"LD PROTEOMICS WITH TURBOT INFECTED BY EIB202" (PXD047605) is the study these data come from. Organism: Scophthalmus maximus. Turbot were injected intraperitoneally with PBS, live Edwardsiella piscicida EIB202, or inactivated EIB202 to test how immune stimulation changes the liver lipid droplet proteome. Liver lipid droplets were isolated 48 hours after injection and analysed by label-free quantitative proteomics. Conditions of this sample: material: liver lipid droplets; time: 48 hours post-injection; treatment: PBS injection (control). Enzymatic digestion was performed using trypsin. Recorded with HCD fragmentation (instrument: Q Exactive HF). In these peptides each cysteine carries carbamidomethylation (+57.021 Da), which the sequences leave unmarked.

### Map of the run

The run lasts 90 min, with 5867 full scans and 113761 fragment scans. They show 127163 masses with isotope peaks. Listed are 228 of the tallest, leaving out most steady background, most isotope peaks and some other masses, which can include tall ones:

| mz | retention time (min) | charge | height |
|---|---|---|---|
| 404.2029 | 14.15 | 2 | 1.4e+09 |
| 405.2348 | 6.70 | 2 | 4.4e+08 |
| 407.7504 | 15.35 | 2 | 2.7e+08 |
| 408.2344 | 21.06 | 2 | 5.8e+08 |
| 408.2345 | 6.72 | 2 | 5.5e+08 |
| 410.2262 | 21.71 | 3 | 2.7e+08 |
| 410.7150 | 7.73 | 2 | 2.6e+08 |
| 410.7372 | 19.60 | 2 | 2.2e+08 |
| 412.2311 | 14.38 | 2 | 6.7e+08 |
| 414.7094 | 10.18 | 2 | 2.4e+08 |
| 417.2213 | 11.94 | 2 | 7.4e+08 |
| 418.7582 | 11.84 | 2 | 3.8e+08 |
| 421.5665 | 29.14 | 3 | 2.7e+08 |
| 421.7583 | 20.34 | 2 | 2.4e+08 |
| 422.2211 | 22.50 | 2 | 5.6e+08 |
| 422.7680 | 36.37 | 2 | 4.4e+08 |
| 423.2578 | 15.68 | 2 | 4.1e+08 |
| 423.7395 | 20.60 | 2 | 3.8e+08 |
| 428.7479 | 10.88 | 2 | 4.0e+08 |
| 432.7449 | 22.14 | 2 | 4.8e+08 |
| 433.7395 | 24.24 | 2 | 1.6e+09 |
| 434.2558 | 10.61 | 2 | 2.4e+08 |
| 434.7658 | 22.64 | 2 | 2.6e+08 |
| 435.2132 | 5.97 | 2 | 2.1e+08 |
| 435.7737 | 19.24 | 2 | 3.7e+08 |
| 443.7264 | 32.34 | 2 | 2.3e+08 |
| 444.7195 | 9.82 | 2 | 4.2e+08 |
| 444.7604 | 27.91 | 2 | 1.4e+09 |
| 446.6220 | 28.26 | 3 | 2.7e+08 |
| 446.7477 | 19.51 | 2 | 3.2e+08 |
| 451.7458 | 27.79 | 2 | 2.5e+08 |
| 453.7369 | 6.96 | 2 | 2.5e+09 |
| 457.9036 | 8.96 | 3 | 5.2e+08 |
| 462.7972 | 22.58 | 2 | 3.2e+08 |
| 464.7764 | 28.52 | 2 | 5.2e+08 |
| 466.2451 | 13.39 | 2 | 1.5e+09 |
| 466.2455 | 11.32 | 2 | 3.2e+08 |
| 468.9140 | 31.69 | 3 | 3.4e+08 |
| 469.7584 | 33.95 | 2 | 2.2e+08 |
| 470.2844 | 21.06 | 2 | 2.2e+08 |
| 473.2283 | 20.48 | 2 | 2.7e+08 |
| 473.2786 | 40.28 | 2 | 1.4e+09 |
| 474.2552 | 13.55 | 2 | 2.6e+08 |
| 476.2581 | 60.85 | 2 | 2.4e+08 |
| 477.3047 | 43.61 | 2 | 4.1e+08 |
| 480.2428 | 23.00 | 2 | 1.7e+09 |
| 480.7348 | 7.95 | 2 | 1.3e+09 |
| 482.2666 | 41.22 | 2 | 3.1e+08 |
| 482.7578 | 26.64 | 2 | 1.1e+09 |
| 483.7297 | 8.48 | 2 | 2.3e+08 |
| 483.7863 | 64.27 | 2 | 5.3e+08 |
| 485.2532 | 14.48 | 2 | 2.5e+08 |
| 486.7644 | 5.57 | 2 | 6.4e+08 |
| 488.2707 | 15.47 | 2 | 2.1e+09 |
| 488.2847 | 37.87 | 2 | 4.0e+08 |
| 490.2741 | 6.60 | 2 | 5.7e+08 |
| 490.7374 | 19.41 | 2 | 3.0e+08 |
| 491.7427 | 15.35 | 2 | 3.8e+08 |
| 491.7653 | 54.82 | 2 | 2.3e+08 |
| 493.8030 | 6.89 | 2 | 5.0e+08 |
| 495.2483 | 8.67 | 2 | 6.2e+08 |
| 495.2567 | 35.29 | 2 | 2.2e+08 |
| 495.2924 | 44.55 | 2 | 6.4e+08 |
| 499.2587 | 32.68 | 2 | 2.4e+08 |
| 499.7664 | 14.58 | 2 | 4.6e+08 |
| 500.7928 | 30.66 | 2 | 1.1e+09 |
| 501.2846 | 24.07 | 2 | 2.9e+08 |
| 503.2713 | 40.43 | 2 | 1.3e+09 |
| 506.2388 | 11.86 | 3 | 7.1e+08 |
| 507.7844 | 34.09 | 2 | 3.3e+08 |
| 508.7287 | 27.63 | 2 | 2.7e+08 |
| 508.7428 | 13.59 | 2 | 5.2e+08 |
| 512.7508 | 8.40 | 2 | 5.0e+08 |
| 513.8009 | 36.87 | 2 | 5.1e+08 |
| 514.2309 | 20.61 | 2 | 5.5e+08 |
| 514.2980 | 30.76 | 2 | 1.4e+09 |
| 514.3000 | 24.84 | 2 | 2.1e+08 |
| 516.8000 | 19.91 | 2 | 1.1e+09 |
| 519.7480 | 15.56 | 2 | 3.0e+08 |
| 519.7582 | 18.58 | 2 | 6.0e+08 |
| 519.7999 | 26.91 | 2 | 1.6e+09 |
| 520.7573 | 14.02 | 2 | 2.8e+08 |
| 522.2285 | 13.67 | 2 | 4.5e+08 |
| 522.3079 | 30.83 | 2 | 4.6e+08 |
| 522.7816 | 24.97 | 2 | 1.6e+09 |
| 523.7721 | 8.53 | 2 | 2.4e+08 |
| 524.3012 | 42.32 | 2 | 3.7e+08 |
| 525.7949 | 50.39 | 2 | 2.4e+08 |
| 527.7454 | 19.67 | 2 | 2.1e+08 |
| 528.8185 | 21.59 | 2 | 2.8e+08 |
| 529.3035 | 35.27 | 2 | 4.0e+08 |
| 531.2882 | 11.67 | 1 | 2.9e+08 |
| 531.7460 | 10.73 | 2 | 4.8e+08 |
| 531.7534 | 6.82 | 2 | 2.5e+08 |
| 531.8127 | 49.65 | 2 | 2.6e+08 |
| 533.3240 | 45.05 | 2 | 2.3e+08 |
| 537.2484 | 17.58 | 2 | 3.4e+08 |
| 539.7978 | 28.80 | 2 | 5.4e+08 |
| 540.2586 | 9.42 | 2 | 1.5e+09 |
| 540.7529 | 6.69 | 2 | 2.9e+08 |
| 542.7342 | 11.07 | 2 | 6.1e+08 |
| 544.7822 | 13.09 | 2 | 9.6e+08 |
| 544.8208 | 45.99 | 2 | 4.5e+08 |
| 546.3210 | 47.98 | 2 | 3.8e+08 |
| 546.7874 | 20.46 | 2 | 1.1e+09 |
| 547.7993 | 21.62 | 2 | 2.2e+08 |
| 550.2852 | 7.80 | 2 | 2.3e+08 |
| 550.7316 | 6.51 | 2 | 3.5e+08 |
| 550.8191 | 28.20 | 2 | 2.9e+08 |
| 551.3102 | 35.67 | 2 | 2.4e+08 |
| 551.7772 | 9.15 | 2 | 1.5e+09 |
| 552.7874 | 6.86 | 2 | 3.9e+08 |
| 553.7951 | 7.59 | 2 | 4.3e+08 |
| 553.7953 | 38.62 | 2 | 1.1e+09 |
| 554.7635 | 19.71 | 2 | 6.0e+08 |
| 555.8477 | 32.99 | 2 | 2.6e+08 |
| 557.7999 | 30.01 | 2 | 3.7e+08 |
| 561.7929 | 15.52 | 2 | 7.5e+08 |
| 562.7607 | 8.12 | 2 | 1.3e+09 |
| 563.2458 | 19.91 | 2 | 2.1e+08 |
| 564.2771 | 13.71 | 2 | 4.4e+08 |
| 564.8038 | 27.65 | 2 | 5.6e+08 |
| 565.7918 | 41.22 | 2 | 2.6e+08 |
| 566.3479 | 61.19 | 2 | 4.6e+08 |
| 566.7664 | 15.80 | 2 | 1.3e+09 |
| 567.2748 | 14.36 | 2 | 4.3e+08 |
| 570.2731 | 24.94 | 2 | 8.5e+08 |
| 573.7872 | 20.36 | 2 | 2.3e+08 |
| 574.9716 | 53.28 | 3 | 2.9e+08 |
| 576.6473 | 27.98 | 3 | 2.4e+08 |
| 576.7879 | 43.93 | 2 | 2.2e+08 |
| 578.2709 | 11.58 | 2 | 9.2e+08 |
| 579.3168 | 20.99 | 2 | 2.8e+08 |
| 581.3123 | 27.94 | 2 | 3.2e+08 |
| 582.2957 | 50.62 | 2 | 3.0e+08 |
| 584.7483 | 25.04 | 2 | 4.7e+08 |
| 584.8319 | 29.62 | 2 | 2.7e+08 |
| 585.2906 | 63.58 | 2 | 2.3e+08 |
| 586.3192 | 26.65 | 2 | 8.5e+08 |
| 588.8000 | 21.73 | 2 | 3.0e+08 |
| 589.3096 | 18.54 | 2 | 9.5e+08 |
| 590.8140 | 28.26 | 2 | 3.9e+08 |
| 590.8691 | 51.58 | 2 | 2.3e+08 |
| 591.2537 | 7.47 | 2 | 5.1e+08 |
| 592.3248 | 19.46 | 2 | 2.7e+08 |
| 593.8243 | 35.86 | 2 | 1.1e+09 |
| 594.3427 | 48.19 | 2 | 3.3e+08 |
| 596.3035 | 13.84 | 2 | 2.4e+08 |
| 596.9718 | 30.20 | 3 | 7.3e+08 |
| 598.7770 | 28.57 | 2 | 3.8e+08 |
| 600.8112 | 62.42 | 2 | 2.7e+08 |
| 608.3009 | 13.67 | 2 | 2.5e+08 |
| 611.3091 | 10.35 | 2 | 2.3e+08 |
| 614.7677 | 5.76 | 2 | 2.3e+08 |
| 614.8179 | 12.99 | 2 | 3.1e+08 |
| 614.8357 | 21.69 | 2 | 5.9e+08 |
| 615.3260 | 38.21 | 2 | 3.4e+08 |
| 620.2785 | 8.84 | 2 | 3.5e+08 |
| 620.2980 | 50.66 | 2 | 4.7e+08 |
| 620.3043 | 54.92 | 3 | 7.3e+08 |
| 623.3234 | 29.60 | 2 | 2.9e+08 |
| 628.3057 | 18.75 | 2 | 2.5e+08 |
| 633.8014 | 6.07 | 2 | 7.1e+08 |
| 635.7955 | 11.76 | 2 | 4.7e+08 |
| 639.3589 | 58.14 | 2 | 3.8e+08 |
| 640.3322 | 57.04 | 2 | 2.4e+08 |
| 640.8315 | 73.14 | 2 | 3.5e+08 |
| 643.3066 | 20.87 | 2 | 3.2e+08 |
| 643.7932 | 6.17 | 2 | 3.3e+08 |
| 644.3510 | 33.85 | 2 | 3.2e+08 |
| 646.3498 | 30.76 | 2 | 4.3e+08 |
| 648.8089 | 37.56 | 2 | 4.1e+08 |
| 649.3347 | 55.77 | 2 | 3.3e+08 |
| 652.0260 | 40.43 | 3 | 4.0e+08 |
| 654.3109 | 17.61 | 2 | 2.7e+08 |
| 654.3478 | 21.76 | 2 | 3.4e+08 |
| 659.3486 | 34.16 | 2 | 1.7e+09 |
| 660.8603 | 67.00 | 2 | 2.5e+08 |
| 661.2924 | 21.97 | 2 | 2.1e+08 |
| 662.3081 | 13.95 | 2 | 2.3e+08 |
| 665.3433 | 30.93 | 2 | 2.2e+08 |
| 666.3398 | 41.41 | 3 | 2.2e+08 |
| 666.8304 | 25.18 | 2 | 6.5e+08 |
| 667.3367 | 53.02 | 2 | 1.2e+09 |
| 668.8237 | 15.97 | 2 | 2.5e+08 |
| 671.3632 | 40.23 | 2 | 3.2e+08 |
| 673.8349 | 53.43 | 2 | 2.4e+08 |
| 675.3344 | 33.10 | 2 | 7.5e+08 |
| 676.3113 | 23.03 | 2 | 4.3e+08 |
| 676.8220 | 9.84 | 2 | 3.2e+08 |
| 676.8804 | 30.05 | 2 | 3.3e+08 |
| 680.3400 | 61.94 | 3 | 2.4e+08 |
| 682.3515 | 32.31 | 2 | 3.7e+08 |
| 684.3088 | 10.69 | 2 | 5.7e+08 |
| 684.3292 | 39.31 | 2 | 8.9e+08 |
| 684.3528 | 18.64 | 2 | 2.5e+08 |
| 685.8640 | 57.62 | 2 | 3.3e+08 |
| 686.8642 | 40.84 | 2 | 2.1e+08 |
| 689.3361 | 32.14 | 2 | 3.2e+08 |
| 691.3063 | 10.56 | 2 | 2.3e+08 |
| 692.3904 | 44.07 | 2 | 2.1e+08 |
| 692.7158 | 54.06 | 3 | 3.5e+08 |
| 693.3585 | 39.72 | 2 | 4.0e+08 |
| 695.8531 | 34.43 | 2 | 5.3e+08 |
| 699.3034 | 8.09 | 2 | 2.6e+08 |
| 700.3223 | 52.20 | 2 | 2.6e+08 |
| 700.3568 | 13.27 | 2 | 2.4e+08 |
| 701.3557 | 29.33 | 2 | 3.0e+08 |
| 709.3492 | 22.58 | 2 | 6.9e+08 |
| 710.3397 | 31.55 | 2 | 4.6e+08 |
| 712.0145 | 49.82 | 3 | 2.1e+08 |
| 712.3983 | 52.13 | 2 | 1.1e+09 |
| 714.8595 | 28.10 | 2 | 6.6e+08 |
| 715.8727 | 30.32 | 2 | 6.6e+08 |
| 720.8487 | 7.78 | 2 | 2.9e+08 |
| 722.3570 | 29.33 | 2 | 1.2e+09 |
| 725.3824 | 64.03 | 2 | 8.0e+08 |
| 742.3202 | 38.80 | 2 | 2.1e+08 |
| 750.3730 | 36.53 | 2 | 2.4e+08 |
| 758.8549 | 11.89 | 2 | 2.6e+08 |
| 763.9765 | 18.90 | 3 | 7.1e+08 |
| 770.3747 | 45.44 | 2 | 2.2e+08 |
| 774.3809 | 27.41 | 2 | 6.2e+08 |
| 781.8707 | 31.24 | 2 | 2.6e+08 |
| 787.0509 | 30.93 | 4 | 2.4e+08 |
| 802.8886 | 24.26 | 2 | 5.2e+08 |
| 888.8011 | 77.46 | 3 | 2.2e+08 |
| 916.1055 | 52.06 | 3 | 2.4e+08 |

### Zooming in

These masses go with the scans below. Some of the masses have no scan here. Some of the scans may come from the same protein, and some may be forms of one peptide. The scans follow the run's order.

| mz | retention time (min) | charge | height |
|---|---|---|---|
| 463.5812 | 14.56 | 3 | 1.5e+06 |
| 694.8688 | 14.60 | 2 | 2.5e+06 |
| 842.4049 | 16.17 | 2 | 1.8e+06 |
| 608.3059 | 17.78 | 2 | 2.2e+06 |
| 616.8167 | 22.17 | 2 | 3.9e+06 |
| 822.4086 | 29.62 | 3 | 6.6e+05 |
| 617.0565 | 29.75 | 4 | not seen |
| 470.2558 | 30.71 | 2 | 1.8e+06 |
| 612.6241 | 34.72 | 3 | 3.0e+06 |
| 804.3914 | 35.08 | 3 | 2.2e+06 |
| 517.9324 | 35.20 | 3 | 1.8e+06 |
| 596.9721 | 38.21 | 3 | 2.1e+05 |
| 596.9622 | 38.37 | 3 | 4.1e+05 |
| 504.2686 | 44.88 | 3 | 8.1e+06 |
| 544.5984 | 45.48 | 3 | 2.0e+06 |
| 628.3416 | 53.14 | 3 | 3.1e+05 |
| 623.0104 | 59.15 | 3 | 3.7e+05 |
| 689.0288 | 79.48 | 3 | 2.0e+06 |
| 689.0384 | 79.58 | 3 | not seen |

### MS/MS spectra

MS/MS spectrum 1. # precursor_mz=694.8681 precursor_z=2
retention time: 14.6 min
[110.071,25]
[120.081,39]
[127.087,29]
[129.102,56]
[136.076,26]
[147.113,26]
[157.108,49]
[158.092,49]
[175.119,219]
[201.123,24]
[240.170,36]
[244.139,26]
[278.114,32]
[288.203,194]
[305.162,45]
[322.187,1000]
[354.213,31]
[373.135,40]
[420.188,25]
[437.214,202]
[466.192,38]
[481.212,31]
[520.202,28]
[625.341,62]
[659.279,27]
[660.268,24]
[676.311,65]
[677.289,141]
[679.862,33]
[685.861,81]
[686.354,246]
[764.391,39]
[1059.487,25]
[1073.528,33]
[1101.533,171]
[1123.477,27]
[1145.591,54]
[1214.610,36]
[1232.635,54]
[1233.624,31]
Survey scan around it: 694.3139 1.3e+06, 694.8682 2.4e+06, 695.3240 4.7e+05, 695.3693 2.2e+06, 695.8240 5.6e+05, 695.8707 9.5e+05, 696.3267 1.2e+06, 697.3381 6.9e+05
Peptide: RSPQGVPYSELR
Certainty: fairly high
Protein: Monoglyceride lipase (mgll, A0A2U9BYP7)
Interpreted peaks: y1 (175.119), y2 (288.203), y6 (764.391), y10 (1145.591), y11 (1232.635), b2 (244.139), b6 (625.341), b10 (1101.533), b11 (1214.610), y1-H2O (157.108), y1-NH3 (158.092), a10 (1073.528), parent-H2O++ (685.861), parent-NH3++ (686.354), immonium Y (136.076)

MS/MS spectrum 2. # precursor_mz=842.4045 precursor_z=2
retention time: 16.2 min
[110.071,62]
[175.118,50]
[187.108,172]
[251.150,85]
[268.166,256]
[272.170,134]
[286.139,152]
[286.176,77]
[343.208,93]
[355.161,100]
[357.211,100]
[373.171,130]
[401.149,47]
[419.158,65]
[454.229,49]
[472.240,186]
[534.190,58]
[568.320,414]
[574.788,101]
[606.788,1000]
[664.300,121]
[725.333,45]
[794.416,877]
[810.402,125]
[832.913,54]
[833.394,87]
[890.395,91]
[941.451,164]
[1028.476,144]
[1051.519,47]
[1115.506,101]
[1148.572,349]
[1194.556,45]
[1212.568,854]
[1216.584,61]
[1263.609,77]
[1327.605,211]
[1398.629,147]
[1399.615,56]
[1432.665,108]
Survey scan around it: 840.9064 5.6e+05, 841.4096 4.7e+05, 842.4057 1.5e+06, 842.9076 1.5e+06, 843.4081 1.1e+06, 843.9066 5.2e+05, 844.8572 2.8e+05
Peptide: VSVADPSSM(+15.99)PEPGAAPR
Certainty: high
Protein: Monoglyceride lipase (mgll, A0A2U9BYP7)
Interpreted peaks: y1 (175.118), y2 (272.170), y3 (343.208), y6 (568.320), y8 (794.416), y9 (941.451), y10 (1028.476), y11 (1115.506), y12 (1212.568), y12++ (606.788), y13 (1327.605), y13++ (664.300), y14 (1398.629), b2 (187.108), b3 (286.176), b4 (357.211), b5 (472.240), b9 (890.395), y11-CH4SO (1051.519), y12-CH4SO (1148.572), y12-H2O (1194.556), y12-CH4SO++ (574.788), b3-H2O (268.166), b5-H2O (454.229), parent-CH4SO++ (810.402), parent-H2O++ (833.394), internal VAD (286.139), internal EPGA (355.161), internal SVAD (373.171), internal PSSM(+15.99) (419.158)

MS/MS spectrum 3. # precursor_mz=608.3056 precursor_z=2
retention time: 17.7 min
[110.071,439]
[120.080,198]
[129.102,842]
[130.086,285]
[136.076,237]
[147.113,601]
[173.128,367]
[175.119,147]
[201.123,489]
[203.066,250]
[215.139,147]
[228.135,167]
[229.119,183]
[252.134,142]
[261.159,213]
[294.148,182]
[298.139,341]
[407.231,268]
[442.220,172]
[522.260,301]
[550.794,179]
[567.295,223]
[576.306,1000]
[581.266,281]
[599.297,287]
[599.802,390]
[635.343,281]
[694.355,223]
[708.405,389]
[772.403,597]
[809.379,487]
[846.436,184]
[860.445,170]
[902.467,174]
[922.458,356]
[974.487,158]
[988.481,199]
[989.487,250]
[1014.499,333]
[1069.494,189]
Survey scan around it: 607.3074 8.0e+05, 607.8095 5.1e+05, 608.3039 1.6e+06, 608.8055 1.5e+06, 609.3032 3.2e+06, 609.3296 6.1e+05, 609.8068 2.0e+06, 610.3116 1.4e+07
Peptide: DSLQHIDLM(+15.99)K
Certainty: high
Protein: Monoglyceride lipase (mgll, A0A2U9BYP7)
Interpreted peaks: y1 (147.113), y2 (294.148), y3 (407.231), y4 (522.260), y5 (635.343), y6 (772.403), y9++ (550.794), b2 (203.066), b5 (581.266), b6 (694.355), b7 (809.379), b8 (922.458), b9 (1069.494), y1-H2O (129.102), y1-NH3 (130.086), y6-CH4SO (708.405), y7-NH3++ (442.220), b3-H2O (298.139), parent-CH4SO++ (576.306), parent-H2O++ (599.297), internal SL-CO (173.128), internal SL (201.123), internal ID (229.119), immonium H (110.071), parent-H2O++ M+1 (599.802)

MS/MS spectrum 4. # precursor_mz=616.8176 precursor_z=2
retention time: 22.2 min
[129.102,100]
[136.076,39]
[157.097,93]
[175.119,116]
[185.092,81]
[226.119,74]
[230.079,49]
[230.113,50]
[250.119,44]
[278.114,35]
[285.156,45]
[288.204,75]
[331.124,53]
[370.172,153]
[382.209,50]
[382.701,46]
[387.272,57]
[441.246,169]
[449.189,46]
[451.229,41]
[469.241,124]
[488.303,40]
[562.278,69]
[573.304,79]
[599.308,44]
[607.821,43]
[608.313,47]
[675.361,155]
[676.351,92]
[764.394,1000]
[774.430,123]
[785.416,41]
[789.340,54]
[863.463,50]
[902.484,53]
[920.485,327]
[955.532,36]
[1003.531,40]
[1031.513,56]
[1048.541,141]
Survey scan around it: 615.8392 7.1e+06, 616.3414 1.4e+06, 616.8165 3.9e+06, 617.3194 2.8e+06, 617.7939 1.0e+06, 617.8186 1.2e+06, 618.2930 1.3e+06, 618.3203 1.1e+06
Against scan 1, this peptide measures about 156.10 Da lighter. The peaks in common include scan 1's y1, y2 and y6. Shifted by that mass: scan 1's b6 to 469.241 (b5 here).
Peptide: SPQGVPYSELR
Certainty: high
Protein: Monoglyceride lipase (mgll, A0A2U9BYP7)
Interpreted peaks: y1 (175.119), y2 (288.204), y6 (764.394), y6++ (382.701), y7 (863.463), y8 (920.485), y9 (1048.541), y10++ (573.304), b2 (185.092), b4 (370.172), b5 (469.241), y9-NH3 (1031.513), b5-H2O (451.229), a2 (157.097), a3 (285.156), a5 (441.246), internal PQ (226.119), internal PQGV (382.209), immonium Y (136.076)

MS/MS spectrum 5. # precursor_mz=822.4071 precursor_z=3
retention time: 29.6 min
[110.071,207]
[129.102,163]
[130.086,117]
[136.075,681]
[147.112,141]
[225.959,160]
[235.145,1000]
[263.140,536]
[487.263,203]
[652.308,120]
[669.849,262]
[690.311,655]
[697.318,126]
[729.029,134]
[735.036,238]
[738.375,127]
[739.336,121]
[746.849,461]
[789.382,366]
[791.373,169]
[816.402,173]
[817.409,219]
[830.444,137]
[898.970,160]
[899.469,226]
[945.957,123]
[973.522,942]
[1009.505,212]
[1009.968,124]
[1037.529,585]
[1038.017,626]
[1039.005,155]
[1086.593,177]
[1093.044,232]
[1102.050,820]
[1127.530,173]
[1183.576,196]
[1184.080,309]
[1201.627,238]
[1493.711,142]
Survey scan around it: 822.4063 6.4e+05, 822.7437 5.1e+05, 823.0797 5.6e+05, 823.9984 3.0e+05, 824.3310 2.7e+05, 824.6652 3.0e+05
Peptide: VYEGGYHALHHDLPEVAESTLK
Certainty: high
Protein: Monoglyceride lipase (mgll, A0A2U9BYP7)
Interpreted peaks: y1 (147.112), y9 (973.522), y9++ (487.263), y10 (1086.593), y11 (1201.627), y12++ (669.849), y13++ (738.375), y15++ (830.444), y16++ (898.970), y19++ (1037.529), y20++ (1102.050), y20+++ (735.036), y21++ (1183.576), y21+++ (789.382), b2 (263.140), b10 (1127.530), b12++ (690.311), b13++ (746.849), y1-H2O (129.102), y1-NH3 (130.086), y20-H2O++ (1093.044), a2 (235.145), parent-H2O+++ (816.402), immonium H (110.071), immonium Y (136.075), y16++ M+1 (899.469), y21++ M+1 (1184.080)

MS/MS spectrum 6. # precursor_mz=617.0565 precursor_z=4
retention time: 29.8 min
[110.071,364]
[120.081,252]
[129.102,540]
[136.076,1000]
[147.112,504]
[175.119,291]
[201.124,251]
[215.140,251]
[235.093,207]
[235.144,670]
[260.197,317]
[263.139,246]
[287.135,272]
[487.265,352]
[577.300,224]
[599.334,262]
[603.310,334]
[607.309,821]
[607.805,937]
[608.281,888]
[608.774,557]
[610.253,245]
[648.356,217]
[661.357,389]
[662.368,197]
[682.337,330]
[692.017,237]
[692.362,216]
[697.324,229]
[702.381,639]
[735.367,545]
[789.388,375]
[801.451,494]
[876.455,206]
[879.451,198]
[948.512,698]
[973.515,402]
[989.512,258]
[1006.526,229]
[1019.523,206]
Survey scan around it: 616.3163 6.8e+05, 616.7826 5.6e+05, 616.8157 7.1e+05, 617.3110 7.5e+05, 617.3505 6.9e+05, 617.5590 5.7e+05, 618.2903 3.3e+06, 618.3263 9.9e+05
The same neutral mass as scan 5, at another charge and at about the same time. Recurring here: scan 5's b2, y1, y9, y9++ and y21+++.
Peptide: VYEGGYHALHHDLPEVAESTLK
Certainty: fairly high
Protein: Monoglyceride lipase (mgll, A0A2U9BYP7)
Interpreted peaks: y1 (147.112), y2 (260.197), y6 (648.356), y8 (876.455), y9 (973.515), y9++ (487.265), y19+++ (692.017), y21+++ (789.388), b2 (263.139), y1-H2O (129.102), a2 (235.144), immonium H (110.071), immonium Y (136.076)

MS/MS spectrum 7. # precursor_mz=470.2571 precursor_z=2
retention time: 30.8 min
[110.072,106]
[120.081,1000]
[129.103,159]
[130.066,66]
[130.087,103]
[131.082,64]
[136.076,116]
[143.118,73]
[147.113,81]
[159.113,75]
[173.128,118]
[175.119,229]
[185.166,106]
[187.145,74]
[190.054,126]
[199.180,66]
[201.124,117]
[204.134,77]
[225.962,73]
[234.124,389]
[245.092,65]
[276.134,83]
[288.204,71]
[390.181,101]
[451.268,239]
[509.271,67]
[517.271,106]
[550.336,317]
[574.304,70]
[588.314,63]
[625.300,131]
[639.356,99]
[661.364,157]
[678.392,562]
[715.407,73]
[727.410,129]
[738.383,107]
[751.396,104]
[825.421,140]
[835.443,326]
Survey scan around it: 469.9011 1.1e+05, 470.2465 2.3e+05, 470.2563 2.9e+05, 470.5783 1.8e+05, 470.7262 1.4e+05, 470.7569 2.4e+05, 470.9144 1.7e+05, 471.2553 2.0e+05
Peptide: NFQVYIR
Certainty: high
Protein: Monoglyceride lipase (mgll, A0A2U9BYP7)
Interpreted peaks: y1 (175.119), y2 (288.204), y3 (451.268), y4 (550.336), y5 (678.392), b3 (390.181), y5-NH3 (661.364), b2-NH3 (245.092), a2 (234.124), internal FQ (276.134), immonium F (120.081), immonium Y (136.076)

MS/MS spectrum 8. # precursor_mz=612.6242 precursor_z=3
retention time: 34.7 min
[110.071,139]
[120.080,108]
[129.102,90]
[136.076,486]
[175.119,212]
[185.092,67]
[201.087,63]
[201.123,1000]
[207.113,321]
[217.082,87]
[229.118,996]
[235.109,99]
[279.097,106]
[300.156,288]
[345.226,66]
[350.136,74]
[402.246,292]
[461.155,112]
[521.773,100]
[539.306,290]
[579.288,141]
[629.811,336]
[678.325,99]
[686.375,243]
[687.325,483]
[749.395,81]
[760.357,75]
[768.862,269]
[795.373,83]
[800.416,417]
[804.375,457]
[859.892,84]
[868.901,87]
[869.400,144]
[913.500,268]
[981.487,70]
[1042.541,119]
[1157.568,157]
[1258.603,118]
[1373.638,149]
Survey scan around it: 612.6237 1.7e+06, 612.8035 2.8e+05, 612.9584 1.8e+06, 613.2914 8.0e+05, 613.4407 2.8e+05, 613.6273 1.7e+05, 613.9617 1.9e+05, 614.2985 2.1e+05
Peptide: VEAYDTDELNFHGGLR
Certainty: high
Protein: Monoglyceride lipase (mgll, A0A2U9BYP7)
Interpreted peaks: y1 (175.119), y3 (345.226), y4 (402.246), y5 (539.306), y6 (686.375), y7 (800.416), y8 (913.500), y9 (1042.541), y9++ (521.773), y10 (1157.568), y10++ (579.288), y11++ (629.811), y12 (1373.638), y12++ (687.325), y13++ (768.862), y14++ (804.375), y15++ (868.901), b2 (229.118), b3 (300.156), y12-H2O++ (678.325), y14-H2O++ (795.373), y15-H2O++ (859.892), a2 (201.123), internal EA (201.087), internal AY-CO (207.113), internal DT (217.082), internal AY (235.109), internal YD (279.097), internal AYD (350.136), internal DTDE (461.155), immonium H (110.071), immonium F (120.080), immonium Y (136.076), y15++ M+1 (869.400)

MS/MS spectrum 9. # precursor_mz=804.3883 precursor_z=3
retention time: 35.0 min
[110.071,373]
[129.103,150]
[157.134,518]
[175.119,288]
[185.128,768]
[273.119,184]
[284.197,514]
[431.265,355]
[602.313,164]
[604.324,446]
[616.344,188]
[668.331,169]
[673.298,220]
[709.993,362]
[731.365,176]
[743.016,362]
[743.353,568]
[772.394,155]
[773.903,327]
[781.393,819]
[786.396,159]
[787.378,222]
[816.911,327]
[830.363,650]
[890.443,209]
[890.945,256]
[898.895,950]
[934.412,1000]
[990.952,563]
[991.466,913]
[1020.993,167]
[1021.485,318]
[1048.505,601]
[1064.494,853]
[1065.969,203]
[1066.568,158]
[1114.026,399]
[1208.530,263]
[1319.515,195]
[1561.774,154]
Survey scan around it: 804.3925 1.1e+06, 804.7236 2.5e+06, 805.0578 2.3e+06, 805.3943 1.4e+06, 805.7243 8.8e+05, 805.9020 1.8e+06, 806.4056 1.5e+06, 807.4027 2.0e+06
Peptide: ALVFIAHGAGEHCGPYDEIAQR
Certainty: high
Protein: Monoglyceride lipase (mgll, A0A2U9BYP7)
Interpreted peaks: y1 (175.119), y5 (616.344), y6 (731.365), y9 (1048.505), y10 (1208.530), y11++ (673.298), y15++ (830.363), y16++ (898.895), y17++ (934.412), y18++ (990.952), y19++ (1064.494), y19+++ (709.993), y20++ (1114.026), y20+++ (743.016), b2 (185.128), b3 (284.197), b4 (431.265), b11 (1066.568), b12++ (602.313), a2 (157.134), immonium H (110.071), y20+++ M+1 (743.353)

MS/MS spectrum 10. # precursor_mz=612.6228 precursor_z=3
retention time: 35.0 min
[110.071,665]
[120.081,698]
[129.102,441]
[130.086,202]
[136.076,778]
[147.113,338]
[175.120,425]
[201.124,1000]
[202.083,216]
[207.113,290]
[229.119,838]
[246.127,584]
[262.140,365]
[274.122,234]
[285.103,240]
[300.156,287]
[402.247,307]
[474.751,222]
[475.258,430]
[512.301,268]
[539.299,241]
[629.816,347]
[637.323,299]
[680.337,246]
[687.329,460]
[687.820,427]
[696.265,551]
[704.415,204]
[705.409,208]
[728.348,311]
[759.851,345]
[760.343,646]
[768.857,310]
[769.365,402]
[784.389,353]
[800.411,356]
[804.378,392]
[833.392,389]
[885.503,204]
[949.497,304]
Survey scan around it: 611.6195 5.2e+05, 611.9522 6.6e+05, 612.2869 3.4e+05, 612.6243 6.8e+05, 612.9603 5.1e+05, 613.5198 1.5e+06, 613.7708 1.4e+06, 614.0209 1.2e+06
The same precursor as scan 8 and at about the same time. Recurring here: scan 8's y1, y4, y5, y7, y11++, y12++, y13++ and y14++.
Peptide: VEAYDTDELNFHGGLR
Certainty: high
Protein: Monoglyceride lipase (mgll, A0A2U9BYP7)
Interpreted peaks: y1 (175.120), y4 (402.247), y5 (539.299), y7 (800.411), y11++ (629.816), y12++ (687.329), y13++ (768.857), y14++ (804.378), b2 (229.119), b3 (300.156), y13-H2O++ (759.851), y13-NH3++ (760.343), a2 (201.124), immonium H (110.071), immonium F (120.081), immonium Y (136.076), y13++ M+1 (769.365)

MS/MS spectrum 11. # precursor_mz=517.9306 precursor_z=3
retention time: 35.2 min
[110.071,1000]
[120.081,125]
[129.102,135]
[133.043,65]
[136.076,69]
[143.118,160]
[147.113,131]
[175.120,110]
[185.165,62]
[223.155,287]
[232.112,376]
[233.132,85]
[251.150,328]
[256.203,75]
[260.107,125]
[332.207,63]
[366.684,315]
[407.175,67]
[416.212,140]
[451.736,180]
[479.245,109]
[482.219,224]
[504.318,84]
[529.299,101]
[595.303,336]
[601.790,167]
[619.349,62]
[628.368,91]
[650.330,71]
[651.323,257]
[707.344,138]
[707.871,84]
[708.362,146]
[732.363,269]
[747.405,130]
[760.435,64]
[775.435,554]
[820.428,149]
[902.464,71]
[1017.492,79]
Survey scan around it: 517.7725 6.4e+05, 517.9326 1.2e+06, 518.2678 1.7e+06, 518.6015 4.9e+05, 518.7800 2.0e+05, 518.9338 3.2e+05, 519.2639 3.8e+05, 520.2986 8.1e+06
Peptide: HLVNADGLHLFCR
Certainty: fairly high
Protein: Monoglyceride lipase (mgll, A0A2U9BYP7)
Interpreted peaks: y1 (175.120), y3 (482.219), y4 (595.303), y5 (732.363), y5++ (366.684), y7 (902.464), y7++ (451.736), y8 (1017.492), y10++ (601.790), y11++ (651.323), y12++ (707.871), b2 (251.150), b6 (650.330), b7 (707.344), b8 (820.428), b9++ (479.245), b3-H2O (332.207), a2 (223.155), immonium H (110.071), immonium F (120.081), immonium C(cam) (133.043)
Further peaks fit a co-eluting peptide: CVFVIGPDK/2 at m/z 517.77, with y1 (147.113), b2 (260.107), b3 (407.175), y4 (416.212), y5 (529.299), y6 (628.368), y7 (775.435)

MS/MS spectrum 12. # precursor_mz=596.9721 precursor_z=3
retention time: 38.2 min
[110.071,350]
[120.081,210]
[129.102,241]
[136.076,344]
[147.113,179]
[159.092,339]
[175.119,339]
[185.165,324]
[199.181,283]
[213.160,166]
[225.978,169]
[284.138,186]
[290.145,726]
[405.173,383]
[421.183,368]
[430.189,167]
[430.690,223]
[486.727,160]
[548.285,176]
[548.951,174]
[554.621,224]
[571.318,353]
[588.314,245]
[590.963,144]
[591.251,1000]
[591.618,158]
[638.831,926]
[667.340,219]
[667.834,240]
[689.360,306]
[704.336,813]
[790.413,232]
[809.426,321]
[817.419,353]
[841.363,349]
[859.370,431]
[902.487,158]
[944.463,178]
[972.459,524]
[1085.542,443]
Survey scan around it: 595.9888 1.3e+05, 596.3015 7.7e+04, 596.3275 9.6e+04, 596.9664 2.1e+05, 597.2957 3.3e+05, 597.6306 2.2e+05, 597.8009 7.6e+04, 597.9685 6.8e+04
Peptide: RHYDEGTLLIWN(+0.98)DR
Certainty: low
Protein: trypsin (F2P81_020011, A0A6A4S6U3), if the peptide is right
Interpreted peaks: y1 (175.119), y2 (290.145), y3 (405.173), y4 (591.251), y5 (704.336), y6 (817.419), b7 (859.370), b7++ (430.189), b8 (972.459), b8++ (486.727), b9 (1085.542), b7-H2O (841.363), b7-H2O++ (421.183), a8 (944.463), parent-H2O+++ (590.963), immonium H (110.071), immonium Y (136.076), immonium W (159.092)

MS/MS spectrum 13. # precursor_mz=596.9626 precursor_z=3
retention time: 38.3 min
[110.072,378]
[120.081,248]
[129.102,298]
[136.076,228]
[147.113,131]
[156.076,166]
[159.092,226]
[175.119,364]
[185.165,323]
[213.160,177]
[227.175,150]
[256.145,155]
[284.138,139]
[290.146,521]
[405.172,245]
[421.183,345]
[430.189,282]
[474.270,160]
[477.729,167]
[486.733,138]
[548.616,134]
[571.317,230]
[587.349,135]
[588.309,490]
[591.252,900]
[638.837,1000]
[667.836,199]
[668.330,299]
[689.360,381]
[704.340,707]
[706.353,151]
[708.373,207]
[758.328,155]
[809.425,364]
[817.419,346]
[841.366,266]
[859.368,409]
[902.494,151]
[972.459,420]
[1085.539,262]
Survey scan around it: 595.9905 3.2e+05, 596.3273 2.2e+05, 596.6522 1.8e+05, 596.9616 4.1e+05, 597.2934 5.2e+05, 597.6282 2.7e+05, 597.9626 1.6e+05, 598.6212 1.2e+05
Peptide: RHYDEGTLLIWN(+0.98)DR
Certainty: high
Protein: trypsin (F2P81_020011, A0A6A4S6U3)
Interpreted peaks: y1 (175.119), y2 (290.146), y3 (405.172), y4 (591.252), y5 (704.340), y6 (817.419), b6 (758.328), b7 (859.368), b7++ (430.189), b8 (972.459), b8++ (486.733), b9 (1085.539), b7-H2O (841.366), b7-H2O++ (421.183), b8-H2O++ (477.729), internal LL (227.175), immonium H (110.072), immonium Y (136.076), immonium W (159.092)

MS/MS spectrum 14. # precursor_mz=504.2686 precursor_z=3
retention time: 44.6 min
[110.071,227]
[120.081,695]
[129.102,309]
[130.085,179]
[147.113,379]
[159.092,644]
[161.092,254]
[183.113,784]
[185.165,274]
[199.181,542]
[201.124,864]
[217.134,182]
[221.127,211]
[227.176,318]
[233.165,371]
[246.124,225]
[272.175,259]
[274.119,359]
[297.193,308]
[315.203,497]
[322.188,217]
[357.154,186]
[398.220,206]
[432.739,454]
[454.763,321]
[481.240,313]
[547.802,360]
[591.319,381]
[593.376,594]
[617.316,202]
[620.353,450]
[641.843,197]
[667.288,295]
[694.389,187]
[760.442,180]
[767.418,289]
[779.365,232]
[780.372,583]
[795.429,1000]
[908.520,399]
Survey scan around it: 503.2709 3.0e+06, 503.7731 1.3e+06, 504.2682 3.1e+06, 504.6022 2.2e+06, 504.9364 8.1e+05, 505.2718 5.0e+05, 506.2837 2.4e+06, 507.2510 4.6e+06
Peptide: EVTSWITEHLPAK
Certainty: high
Protein: Monoglyceride lipase (mgll, A0A2U9BYP7)
Interpreted peaks: y1 (147.113), y3 (315.203), y6 (694.389), y7 (795.429), y7++ (398.220), y8 (908.520), y8++ (454.763), y9++ (547.802), y10++ (591.319), y11++ (641.843), y1-H2O (129.102), y1-NH3 (130.085), y3-H2O (297.193), a2 (201.124), internal ITEH (481.240), immonium H (110.071), immonium W (159.092)

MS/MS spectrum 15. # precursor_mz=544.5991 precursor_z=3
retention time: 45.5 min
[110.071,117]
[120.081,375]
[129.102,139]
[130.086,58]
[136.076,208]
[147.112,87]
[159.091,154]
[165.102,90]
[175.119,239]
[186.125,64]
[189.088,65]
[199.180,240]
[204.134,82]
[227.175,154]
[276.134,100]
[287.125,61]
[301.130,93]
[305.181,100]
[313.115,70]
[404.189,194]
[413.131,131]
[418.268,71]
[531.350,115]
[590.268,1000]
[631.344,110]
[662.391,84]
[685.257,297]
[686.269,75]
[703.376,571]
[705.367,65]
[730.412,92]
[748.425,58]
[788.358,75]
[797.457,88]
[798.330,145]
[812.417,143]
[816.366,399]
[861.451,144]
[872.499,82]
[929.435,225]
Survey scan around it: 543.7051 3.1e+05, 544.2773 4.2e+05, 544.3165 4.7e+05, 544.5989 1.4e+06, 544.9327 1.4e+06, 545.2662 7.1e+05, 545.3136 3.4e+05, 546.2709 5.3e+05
Peptide: HYDEGTLLIWNDR
Certainty: high
Protein: trypsin (F2P81_020011, A0A6A4S6U3)
Interpreted peaks: y1 (175.119), y3 (404.189), y4 (590.268), b2 (301.130), b8 (929.435), y4-NH3++ (287.125), b6-H2O (685.257), internal LL-CO (199.180), internal LL (227.175), immonium H (110.071), immonium Y (136.076), immonium W (159.091)

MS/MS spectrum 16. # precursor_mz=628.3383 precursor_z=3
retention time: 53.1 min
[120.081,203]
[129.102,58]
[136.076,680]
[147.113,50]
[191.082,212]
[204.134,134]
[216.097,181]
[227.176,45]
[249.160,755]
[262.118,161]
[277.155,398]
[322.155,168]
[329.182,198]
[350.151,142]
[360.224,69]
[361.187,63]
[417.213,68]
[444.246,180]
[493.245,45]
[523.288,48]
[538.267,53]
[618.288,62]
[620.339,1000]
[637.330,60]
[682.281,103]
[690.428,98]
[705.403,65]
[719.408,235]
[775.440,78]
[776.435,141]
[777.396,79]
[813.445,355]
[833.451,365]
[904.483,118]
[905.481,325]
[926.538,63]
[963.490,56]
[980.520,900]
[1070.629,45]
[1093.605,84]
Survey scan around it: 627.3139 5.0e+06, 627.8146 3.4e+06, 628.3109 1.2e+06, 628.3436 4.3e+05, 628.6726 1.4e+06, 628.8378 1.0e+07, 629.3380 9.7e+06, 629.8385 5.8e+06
Peptide: VLNHLLPSLTLGTM(+15.99)DSR
Certainty: low
Protein: Monoglyceride lipase (mgll, A0A2U9BYP7), if the peptide is right
Interpreted peaks: y6 (682.281), b6 (690.428), y6-CH4SO (618.288), b10-H2O (1070.629)
Further peaks fit a co-eluting peptide: YLFNVPYGVGK/2 at m/z 628.84, with y1 (147.113), y2 (204.134), b2 (277.155), y4 (360.224), y5 (523.288), b4 (538.267), y6 (620.339), b5 (637.330), y7 (719.408), y8 (833.451), y9 (980.520), y10 (1093.605)

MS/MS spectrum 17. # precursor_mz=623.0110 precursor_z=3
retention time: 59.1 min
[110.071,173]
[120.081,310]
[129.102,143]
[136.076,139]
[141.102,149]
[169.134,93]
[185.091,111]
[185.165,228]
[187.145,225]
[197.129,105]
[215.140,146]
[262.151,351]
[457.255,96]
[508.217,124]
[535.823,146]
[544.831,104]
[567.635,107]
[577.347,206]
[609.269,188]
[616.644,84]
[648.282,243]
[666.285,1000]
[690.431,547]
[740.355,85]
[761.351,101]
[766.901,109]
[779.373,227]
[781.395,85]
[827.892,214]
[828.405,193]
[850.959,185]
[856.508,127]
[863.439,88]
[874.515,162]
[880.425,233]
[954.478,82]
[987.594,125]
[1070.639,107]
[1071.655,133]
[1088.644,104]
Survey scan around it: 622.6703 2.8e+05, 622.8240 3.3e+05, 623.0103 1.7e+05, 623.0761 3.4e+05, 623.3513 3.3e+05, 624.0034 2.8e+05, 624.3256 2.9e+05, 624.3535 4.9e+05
Peptide: VLNHLLPSLTLGTMDSR
Certainty: high
Protein: Monoglyceride lipase (mgll, A0A2U9BYP7)
Interpreted peaks: y2 (262.151), y4 (508.217), y5 (609.269), y6 (666.285), y7 (779.373), y8 (880.425), b5 (577.347), b6 (690.431), b8 (874.515), b9 (987.594), b10 (1088.644), b10++ (544.831), y6-H2O (648.282), y7-H2O (761.351), b8-H2O (856.508), b10-H2O (1070.639), b10-H2O++ (535.823), a2 (185.165), internal PS (185.091), internal LT-CO (187.145), internal LT-H2O (197.129), internal LT (215.140), immonium H (110.071)

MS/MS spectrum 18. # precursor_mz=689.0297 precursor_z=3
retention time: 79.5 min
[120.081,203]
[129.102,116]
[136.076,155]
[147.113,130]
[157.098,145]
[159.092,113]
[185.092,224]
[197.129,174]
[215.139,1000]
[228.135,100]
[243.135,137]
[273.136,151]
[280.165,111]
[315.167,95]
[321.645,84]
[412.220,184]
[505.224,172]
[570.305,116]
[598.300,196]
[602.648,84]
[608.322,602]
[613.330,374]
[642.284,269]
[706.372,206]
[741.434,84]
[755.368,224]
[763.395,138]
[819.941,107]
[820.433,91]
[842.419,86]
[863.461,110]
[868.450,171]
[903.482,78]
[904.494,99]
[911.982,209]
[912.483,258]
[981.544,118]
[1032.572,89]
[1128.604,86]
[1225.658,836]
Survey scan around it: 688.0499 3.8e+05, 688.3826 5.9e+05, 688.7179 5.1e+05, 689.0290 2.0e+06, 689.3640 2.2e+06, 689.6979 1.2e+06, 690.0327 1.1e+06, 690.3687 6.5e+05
Peptide: EIPSINWPFLLLHGDADK
Certainty: high
Protein: Monoglyceride lipase (mgll, A0A2U9BYP7)
Interpreted peaks: y1 (147.113), y5 (505.224), y6 (642.284), y6++ (321.645), y7 (755.368), y8 (868.450), y9 (981.544), y10 (1128.604), y11 (1225.658), y11++ (613.330), y12++ (706.372), y13++ (763.395), y14++ (819.941), y15++ (863.461), y16++ (911.982), y16+++ (608.322), b2 (243.135), y1-H2O (129.102), y3-H2O (315.167), a2 (215.139), internal PS-CO (157.098), internal PS (185.092), internal IN (228.135), internal PSIN (412.220), internal PSINW (598.300), immonium F (120.081), immonium W (159.092), y16++ M+1 (912.483)

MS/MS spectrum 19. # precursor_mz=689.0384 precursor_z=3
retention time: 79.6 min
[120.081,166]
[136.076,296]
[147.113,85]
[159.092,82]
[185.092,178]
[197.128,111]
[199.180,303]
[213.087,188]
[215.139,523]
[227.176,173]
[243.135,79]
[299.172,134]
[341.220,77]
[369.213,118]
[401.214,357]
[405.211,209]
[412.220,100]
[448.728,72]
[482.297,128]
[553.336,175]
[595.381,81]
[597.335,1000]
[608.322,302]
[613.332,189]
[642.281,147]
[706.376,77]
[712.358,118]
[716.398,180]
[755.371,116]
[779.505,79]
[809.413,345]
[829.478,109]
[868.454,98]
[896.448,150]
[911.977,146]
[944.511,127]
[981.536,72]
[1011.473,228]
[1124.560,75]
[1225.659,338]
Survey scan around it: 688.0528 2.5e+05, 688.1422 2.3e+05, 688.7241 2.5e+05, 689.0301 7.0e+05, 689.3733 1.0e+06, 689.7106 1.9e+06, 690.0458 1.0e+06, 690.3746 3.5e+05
Same precursor as scan 18 and at about the same time. The peaks in common include that scan's y7, y8, y9, y11, y11++, y12++, y16++ and y16+++.
Peptide: EIPSINWPFLLLHGDADK
Certainty: fairly high
Protein: Monoglyceride lipase (mgll, A0A2U9BYP7)
Interpreted peaks: y1 (147.113), y6 (642.281), y7 (755.371), y8 (868.454), y9 (981.536), y11 (1225.659), y11++ (613.332), y12++ (706.376), y16++ (911.977), y16+++ (608.322), b2 (243.135), a2 (215.139), internal PSIN (412.220), immonium F (120.081), immonium W (159.092)

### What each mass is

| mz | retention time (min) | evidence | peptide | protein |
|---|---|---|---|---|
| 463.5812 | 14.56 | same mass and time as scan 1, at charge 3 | RSPQGVPYSELR | mgll |
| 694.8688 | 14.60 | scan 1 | RSPQGVPYSELR | mgll |
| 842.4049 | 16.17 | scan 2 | VSVADPSSM(+15.99)PEPGAAPR | mgll |
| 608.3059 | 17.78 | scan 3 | DSLQHIDLM(+15.99)K | mgll |
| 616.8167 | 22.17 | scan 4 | SPQGVPYSELR | mgll |
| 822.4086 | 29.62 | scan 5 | VYEGGYHALHHDLPEVAESTLK | mgll |
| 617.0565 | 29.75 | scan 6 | VYEGGYHALHHDLPEVAESTLK | mgll |
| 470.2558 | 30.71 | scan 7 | NFQVYIR | mgll |
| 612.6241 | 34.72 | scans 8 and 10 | VEAYDTDELNFHGGLR | mgll |
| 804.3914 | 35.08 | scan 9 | ALVFIAHGAGEHCGPYDEIAQR | mgll |
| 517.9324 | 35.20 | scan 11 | HLVNADGLHLFCR | mgll |
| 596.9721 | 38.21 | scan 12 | RHYDEGTLLIWN(+0.98)DR (only a guess) | trypsin (A0A6A4S6U3), if the peptide is right |
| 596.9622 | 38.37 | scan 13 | RHYDEGTLLIWN(+0.98)DR | trypsin (A0A6A4S6U3) |
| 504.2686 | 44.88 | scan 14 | EVTSWITEHLPAK | mgll |
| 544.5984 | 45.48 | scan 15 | HYDEGTLLIWNDR | trypsin (A0A6A4S6U3) |
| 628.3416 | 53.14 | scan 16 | VLNHLLPSLTLGTM(+15.99)DSR (uncertain) | mgll, if the peptide is right |
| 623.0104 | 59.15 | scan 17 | VLNHLLPSLTLGTMDSR | mgll |
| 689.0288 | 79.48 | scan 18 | EIPSINWPFLLLHGDADK | mgll |
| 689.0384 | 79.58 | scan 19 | EIPSINWPFLLLHGDADK | mgll |

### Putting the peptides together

- Scans 1, 2, 3, 4, 5, 6, 7, 8, 9, 10, 11, 14, 17, 18 and 19: 12 peptides of Monoglyceride lipase (mgll, A0A2U9BYP7). These scans cover residues 31-72, 82-103, 131-147, 205-221, 230-245, 262-279 and 302-336 of its 344 residues. Scan 16 may belong here too.
- Scans 13 and 15: 2 peptides of trypsin (F2P81_020011, A0A6A4S6U3). These scans cover residues 32-45 of its 589 residues. Scan 12 may belong here too.